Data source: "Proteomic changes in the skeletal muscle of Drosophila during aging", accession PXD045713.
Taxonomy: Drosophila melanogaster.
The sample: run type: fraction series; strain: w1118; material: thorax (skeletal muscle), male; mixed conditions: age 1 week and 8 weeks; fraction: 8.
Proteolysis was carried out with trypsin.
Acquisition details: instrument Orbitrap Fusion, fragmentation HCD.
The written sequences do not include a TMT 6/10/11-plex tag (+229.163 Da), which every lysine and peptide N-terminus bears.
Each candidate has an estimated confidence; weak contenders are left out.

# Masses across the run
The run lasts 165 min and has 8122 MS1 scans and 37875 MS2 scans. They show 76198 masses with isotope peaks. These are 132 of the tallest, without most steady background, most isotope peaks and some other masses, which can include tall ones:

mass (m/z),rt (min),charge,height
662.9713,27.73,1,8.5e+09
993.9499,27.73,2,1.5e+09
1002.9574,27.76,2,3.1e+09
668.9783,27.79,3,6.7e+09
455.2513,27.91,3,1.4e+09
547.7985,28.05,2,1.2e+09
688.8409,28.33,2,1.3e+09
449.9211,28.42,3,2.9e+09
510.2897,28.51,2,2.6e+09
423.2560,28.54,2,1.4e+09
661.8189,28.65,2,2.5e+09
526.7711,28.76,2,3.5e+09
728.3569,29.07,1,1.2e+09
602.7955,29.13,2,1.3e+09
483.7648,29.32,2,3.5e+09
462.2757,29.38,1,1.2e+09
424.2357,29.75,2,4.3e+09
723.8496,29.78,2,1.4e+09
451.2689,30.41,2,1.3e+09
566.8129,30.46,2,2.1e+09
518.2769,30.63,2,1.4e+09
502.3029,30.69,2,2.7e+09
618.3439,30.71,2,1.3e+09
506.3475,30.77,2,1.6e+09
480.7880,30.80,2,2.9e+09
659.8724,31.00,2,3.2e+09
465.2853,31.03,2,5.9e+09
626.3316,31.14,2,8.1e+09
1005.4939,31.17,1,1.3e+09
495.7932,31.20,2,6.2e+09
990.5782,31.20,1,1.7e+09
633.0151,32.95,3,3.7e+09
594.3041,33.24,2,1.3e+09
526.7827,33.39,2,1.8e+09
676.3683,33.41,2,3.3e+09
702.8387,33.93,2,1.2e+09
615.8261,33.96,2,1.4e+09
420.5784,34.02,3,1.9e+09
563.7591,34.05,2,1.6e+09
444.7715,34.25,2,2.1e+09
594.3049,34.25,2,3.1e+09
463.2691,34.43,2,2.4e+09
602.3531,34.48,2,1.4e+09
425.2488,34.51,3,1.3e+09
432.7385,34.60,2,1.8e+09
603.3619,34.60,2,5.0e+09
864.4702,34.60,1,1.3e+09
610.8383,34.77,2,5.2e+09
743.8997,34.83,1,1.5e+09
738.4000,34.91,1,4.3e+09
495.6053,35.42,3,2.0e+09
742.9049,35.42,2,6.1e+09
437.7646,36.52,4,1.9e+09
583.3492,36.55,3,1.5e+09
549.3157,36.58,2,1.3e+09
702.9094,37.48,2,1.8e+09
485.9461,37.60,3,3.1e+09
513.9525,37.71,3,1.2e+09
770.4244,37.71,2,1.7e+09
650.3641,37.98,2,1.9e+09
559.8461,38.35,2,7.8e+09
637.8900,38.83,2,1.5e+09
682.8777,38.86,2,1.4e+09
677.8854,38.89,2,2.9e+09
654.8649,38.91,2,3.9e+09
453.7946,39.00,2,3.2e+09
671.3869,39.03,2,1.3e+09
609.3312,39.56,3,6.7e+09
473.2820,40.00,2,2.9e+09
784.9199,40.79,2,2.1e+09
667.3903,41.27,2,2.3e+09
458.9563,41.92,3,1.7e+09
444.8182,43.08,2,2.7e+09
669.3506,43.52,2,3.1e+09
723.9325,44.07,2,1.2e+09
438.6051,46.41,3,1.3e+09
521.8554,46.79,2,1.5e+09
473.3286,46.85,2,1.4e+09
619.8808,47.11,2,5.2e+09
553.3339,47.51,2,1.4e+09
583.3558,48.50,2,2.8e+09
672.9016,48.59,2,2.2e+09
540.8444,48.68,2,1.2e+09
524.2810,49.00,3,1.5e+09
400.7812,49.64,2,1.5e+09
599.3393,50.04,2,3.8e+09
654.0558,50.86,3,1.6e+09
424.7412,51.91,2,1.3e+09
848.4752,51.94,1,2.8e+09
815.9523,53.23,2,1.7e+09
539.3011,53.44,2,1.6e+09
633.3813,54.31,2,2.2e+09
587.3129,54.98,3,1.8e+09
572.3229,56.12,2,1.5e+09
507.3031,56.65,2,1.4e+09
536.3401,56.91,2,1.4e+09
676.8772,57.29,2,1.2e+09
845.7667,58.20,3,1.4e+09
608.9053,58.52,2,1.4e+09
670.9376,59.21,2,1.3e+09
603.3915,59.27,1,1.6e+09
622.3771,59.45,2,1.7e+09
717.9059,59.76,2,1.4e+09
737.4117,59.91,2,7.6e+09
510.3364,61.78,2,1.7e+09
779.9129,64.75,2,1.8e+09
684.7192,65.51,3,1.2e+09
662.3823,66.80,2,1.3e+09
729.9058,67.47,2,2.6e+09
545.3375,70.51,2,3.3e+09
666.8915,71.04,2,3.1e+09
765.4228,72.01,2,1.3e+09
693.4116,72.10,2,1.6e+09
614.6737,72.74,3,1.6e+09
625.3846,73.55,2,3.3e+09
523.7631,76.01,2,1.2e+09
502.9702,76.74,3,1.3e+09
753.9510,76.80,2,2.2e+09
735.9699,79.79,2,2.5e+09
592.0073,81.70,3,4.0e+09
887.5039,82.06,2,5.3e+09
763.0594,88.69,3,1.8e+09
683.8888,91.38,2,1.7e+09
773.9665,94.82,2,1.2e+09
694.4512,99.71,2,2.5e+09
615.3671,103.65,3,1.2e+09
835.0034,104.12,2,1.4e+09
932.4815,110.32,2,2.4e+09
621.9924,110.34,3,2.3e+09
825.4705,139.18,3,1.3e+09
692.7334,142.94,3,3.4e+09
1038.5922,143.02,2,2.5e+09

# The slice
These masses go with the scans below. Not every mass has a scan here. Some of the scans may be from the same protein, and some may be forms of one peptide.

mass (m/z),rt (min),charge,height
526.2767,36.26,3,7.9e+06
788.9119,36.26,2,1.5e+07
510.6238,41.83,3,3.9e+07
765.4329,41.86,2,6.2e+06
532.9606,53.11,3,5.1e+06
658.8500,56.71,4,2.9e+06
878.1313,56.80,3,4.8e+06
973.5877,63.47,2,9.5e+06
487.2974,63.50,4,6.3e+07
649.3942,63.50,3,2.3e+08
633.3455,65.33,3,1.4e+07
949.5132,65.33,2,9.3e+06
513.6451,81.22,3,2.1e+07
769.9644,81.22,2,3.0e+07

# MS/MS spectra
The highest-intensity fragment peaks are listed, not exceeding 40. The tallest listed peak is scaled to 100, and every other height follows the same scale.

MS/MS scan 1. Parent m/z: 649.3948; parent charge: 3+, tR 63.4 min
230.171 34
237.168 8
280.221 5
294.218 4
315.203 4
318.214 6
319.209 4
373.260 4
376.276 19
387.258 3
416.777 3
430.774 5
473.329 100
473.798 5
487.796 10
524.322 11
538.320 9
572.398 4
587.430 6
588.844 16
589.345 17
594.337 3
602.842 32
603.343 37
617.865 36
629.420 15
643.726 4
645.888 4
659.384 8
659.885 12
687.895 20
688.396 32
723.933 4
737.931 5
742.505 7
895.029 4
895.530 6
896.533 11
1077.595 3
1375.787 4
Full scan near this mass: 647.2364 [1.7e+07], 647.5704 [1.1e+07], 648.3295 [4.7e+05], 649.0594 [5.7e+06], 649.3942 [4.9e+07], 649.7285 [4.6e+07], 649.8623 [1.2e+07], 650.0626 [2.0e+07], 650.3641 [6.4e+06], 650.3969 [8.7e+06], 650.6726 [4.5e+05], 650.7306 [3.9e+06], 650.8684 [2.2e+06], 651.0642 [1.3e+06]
Peak labels: 376.276 y1, 473.329 y2, 237.168 y2++, 572.398 y3, 629.420 y4, 742.505 y5, 587.430 b1, 294.218 b1++, 387.258 b2++, 430.774 b3++, 487.796 b4++, 538.320 b5++, 602.842 b6++, 659.384 b7++, 687.895 b8++, 643.726 precursor-NH3+++, 230.171 intact tag, 603.343 b6++ M+1, 659.885 b7++ M+1, 688.396 b8++ M+1
Best hit: KWSNTELGVPK
Probability: 99%

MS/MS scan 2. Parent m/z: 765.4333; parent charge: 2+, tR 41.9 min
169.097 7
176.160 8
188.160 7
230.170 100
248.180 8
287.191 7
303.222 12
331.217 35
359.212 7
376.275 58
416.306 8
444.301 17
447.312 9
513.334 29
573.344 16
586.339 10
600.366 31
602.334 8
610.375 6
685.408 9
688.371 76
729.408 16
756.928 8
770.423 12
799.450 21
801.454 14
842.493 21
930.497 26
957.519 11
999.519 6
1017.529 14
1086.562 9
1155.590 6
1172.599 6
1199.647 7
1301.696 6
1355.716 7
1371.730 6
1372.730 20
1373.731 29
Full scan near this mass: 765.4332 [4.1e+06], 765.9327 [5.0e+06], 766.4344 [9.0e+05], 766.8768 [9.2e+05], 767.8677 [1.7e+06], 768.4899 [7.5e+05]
Peak labels: 376.275 y1, 513.334 y2, 600.366 y3, 729.408 y4, 842.493 y5, 957.519 y6, 1086.562 y7, 1199.647 y8, 331.217 b1, 444.301 b2, 573.344 b3, 688.371 b4, 801.454 b5, 930.497 b6, 1017.529 b7, 999.519 b7-H2O, 303.222 a1, 416.306 a2, 230.170 intact tag
Best hit: TIEDIESHK
Probability: 99%

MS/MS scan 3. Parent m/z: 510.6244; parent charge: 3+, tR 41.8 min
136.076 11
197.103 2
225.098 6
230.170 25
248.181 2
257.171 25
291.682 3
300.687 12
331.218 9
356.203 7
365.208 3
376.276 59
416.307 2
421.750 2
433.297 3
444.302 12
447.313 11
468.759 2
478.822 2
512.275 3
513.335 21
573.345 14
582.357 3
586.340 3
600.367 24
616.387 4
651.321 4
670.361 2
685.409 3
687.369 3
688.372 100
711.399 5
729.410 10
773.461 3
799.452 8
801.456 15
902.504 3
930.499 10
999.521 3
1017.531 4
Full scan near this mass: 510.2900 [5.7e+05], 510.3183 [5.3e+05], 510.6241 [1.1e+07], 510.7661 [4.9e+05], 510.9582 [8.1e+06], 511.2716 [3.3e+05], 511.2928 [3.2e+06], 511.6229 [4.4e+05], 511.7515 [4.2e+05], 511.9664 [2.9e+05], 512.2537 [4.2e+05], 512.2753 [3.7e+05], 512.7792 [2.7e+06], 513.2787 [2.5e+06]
Same neutral mass as scan 2, in a different charge state and at about the same time. Recurring here: scan 2's b4, b5, b6, b7, y1, y2, y3 and y4.
Peak labels: 376.276 y1, 513.335 y2, 257.171 y2++, 600.367 y3, 300.687 y3++, 729.410 y4, 365.208 y4++, 421.750 y5++, 331.218 b1, 444.302 b2, 573.345 b3, 688.372 b4, 801.456 b5, 930.499 b6, 1017.531 b7, 582.357 y3-H2O, 291.682 y3-H2O++, 711.399 y4-H2O, 356.203 y4-H2O++, 670.361 b4-H2O, 999.521 b7-H2O, 416.307 a2, 773.461 a5, 902.504 a6, 197.103 int(SH-CO), 225.098 int(SH), 230.170 intact tag
Best hit: TIEDIESHK
Probability: 99%

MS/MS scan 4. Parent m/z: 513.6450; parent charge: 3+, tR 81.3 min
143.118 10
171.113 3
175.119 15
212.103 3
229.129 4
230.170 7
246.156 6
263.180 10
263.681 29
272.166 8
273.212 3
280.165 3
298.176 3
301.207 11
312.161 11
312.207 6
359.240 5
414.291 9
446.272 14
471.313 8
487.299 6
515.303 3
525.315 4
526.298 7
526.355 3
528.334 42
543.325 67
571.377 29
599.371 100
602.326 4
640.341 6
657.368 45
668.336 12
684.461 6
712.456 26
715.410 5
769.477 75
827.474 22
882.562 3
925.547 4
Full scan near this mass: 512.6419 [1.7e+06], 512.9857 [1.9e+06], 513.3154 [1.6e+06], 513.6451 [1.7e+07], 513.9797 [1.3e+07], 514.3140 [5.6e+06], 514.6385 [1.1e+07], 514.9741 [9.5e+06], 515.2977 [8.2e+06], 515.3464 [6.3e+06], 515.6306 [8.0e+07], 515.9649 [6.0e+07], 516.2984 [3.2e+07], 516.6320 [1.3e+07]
Peak labels: 175.119 y1, 246.156 y2, 359.240 y3, 446.272 y4, 543.325 y5, 272.166 y5++, 657.368 y6, 827.474 y8, 301.207 b1, 414.291 b2, 471.313 b3, 528.334 b4, 599.371 b5, 712.456 b6, 769.477 b7, 882.562 b8, 229.129 y2-NH3, 525.315 y5-H2O, 526.298 y5-NH3, 640.341 y6-NH3, 273.212 a1, 571.377 a5, 684.461 a6, 143.118 int(LG-CO), 171.113 int(LG), 212.103 int(NP), 280.165 int(PSL-H2O), 298.176 int(PSL), 230.170 intact tag
Best hit: ALGGALGINPSLAR
Probability: 99%

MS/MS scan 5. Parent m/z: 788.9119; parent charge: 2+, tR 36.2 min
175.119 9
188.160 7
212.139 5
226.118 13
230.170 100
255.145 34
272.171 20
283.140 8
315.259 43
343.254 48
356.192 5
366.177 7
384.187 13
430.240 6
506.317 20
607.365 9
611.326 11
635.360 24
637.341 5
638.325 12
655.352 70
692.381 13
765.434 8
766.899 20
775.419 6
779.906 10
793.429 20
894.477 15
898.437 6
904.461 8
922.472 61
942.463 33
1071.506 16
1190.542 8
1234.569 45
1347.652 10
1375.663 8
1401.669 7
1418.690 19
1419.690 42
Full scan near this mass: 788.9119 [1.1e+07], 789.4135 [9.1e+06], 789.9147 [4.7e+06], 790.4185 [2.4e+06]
Peak labels: 175.119 y1, 272.171 y2, 430.240 y4, 655.352 y6, 942.463 y9, 1071.506 y10, 1234.569 y11, 343.254 b1, 506.317 b2, 635.360 b3, 692.381 b4, 793.429 b5, 922.472 b6, 255.145 y2-NH3, 356.192 y3-NH3, 637.341 y6-H2O, 638.325 y6-NH3, 384.187 y7-NH3++, 775.419 b5-H2O, 904.461 b6-H2O, 315.259 a1, 607.365 a3, 765.434 a5, 894.477 a6, 779.906 precursor-H2O++, 226.118 int(PQ), 283.140 int(PQG), 230.170 intact tag
Best hit: IYEGTEPQGTPR
Probability: 99%

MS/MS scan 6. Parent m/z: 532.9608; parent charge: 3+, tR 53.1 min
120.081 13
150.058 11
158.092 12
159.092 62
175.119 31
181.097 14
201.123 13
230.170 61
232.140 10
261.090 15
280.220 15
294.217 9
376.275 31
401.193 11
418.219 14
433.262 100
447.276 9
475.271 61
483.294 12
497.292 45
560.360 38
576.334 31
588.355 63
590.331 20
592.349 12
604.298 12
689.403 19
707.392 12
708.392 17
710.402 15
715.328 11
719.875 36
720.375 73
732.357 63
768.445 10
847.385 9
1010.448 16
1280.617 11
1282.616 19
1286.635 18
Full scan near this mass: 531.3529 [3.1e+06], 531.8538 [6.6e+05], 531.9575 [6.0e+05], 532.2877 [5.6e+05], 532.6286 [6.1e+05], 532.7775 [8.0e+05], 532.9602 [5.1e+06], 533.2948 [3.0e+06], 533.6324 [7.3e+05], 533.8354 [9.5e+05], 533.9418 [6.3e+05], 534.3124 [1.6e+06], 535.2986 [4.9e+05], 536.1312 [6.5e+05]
Peak labels: 175.119 y1, 232.140 y2, 418.219 y3, 604.298 y4, 732.357 y5, 847.385 y6, 1010.448 y7, 294.217 b1++, 433.262 b3++, 497.292 b4++, 590.331 b5++, 158.092 y1-NH3, 401.193 y3-NH3, 715.328 y5-NH3, 159.092 immonium W, 230.170 intact tag
Best hit: KYDQWWGR
Probability: 99%

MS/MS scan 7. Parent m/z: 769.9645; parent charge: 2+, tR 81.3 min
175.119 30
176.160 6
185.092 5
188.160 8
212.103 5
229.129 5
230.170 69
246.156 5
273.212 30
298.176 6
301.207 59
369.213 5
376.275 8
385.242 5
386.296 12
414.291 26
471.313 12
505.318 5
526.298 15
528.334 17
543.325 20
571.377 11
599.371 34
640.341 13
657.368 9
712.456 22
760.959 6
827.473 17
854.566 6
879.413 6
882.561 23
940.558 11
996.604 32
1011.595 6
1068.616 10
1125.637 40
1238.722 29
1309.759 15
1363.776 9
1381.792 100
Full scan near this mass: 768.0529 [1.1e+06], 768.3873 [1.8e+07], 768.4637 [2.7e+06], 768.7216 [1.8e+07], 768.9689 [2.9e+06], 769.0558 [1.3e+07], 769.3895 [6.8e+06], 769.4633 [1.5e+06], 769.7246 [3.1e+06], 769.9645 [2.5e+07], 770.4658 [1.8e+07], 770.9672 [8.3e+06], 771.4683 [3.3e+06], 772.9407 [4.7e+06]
Same neutral mass as scan 4, in a different charge state and at about the same time. The peaks in common include that scan's b5, b6, b8, y1, y2, y5, y6 and y8.
Peak labels: 175.119 y1, 246.156 y2, 543.325 y5, 657.368 y6, 827.473 y8, 940.558 y9, 1011.595 y10, 1068.616 y11, 1125.637 y12, 1238.722 y13, 301.207 b1, 414.291 b2, 471.313 b3, 528.334 b4, 599.371 b5, 712.456 b6, 882.561 b8, 996.604 b9, 229.129 y2-NH3, 526.298 y5-NH3, 640.341 y6-NH3, 273.212 a1, 386.296 a2, 571.377 a5, 854.566 a8, 760.959 precursor-H2O++, 185.092 int(PS), 212.103 int(NP), 298.176 int(PSL), 369.213 int(PSLA), 230.170 intact tag
Best hit: ALGGALGINPSLAR
Probability: 99%

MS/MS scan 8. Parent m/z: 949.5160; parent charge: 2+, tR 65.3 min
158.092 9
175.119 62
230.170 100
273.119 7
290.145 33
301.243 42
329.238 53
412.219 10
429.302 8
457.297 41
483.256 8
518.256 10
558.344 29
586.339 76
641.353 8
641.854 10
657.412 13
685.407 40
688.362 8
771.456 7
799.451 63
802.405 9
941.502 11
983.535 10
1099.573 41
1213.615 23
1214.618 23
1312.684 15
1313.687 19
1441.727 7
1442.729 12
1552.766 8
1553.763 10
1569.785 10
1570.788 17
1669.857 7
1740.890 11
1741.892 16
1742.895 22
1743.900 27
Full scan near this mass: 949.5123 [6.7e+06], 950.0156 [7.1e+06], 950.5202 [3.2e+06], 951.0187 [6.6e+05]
Peak labels: 175.119 y1, 290.145 y2, 518.256 y4, 688.362 y6, 802.405 y7, 1099.573 y10, 1213.615 y11, 1312.684 y12, 1441.727 y13, 1569.785 y14, 329.238 b1, 457.297 b2, 586.339 b3, 685.407 b4, 799.451 b5, 983.535 b7, 158.092 y1-NH3, 273.119 y2-NH3, 1552.766 y14-NH3, 301.243 a1, 429.302 a2, 558.344 a3, 657.412 a4, 771.456 a5, 412.219 int(NPSL), 483.256 int(PSLNA), 230.170 intact tag, 1214.618 y11 M+1, 1313.687 y12 M+1, 1442.729 y13 M+1, 1553.763 y14-NH3 M+1, 1570.788 y14 M+1
Best hit: VQEVNPSLNAVVEDR
Probability: 99%

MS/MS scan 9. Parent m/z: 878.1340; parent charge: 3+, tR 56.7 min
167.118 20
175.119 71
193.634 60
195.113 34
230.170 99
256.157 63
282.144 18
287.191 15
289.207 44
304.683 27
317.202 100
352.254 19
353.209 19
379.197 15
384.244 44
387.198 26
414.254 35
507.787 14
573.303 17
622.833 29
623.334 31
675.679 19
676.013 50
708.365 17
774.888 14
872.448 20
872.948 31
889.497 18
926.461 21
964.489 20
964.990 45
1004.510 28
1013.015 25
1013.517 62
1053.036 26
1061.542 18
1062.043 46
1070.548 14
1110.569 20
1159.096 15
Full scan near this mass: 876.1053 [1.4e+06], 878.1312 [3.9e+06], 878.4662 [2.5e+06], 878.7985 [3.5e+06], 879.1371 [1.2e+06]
Peak labels: 175.119 y1, 387.198 y3, 507.787 y9++, 622.833 y11++, 872.448 y16++, 964.489 y18++, 1013.015 y19++, 1061.542 y20++, 317.202 b1, 414.254 b2, 889.497 b7, 1004.510 y19-NH3++, 1053.036 y20-NH3++, 289.207 a1, 282.144 int(PPS), 379.197 int(PPPS), 573.303 int(PPPPPS), 230.170 intact tag, 623.334 y11++ M+1, 872.948 y16++ M+1
Best hit: SPPPPPSPVTSDTESVATLRPDR
Probability: 90%

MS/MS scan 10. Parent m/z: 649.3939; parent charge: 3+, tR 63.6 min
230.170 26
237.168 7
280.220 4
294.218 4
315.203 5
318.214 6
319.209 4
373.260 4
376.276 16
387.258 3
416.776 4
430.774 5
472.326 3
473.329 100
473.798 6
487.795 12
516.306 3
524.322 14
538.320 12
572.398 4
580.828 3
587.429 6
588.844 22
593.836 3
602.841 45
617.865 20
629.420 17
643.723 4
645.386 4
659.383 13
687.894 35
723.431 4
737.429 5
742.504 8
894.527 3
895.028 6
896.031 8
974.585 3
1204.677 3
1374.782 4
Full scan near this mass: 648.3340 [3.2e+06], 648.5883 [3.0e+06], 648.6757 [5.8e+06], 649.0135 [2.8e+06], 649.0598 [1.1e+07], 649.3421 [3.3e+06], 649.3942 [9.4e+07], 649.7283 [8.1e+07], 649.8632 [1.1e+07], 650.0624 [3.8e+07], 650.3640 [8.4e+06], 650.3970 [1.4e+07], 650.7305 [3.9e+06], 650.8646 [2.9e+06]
Same precursor as scan 1 and at about the same time. Recurring here: that scan's b7++, b8++, y1, y2, y2++, y3, y4 and y5.
Peak labels: 376.276 y1, 473.329 y2, 237.168 y2++, 572.398 y3, 629.420 y4, 742.504 y5, 587.429 b1, 294.218 b1++, 387.258 b2++, 430.774 b3++, 974.585 b4, 487.795 b4++, 538.320 b5++, 1204.677 b6, 602.841 b6++, 659.383 b7++, 1374.782 b8, 687.894 b8++, 737.429 b9++, 593.836 b6-H2O++, 643.723 precursor-NH3+++, 230.170 intact tag
Best hit: KWSNTELGVPK
Probability: 99%

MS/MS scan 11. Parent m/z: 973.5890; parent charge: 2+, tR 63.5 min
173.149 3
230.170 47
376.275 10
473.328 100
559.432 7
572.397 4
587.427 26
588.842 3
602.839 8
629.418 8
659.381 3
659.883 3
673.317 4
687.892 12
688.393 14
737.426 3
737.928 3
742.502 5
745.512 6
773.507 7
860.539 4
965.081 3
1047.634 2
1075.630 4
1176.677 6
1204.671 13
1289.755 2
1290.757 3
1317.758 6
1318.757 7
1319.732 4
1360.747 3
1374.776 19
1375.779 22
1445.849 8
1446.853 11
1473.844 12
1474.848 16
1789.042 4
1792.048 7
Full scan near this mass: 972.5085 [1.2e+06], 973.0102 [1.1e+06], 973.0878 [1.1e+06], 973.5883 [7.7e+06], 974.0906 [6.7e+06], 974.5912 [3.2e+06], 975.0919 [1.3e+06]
The same neutral mass as scan 1, at another charge and at about the same time. Shared peaks include that scan's b6++, b7++, b8++, y1, y2, y3, y4 and y5.
Peak labels: 376.275 y1, 473.328 y2, 572.397 y3, 629.418 y4, 742.502 y5, 587.427 b1, 773.507 b2, 860.539 b3, 1075.630 b5, 1204.671 b6, 602.839 b6++, 1317.758 b7, 659.381 b7++, 1374.776 b8, 687.892 b8++, 1473.844 b9, 737.426 b9++, 559.432 a1, 745.512 a2, 1047.634 a5, 1176.677 a6, 1289.755 a7, 1445.849 a9, 965.081 precursor-NH3++, 230.170 intact tag, 659.883 b7++ M+1, 688.393 b8++ M+1, 737.928 b9++ M+1, 1290.757 a7 M+1, 1318.757 b7 M+1, 1375.779 b8 M+1, 1446.853 a9 M+1, 1474.848 b9 M+1
Best hit: KWSNTELGVPK
Probability: 99%

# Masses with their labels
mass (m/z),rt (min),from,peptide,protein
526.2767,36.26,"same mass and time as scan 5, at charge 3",IYEGTEPQGTPR,Cubn
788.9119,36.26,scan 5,IYEGTEPQGTPR,Cubn
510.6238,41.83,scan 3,TIEDIESHK,pot
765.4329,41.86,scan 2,TIEDIESHK,pot
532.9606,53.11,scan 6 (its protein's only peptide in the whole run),KYDQWWGR,Swim (rests on one peptide)
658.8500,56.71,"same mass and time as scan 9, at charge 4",SPPPPPSPVTSDTESVATLRPDR,pot
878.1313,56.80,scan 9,SPPPPPSPVTSDTESVATLRPDR,pot
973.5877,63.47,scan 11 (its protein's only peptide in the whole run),KWSNTELGVPK,ND-AGGG (rests on one peptide)
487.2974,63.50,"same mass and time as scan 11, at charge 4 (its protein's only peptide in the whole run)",KWSNTELGVPK,ND-AGGG (rests on one peptide)
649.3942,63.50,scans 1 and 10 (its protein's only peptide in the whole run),KWSNTELGVPK,ND-AGGG (rests on one peptide)
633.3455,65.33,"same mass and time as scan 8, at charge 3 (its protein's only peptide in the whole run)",VQEVNPSLNAVVEDR,AT07710p (Q9VHW0) (rests on one peptide)
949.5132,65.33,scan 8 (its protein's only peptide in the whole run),VQEVNPSLNAVVEDR,AT07710p (Q9VHW0) (rests on one peptide)
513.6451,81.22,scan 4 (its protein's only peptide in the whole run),ALGGALGINPSLAR,Sfp60F (rests on one peptide)
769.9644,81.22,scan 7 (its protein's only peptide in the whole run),ALGGALGINPSLAR,Sfp60F (rests on one peptide)

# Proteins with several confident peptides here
- Scans 2, 3 and 9: 2 peptides of GH09980p (pot, Q9VYS2). These scans cover residues 375-397 and 536-544 of its 963 residues.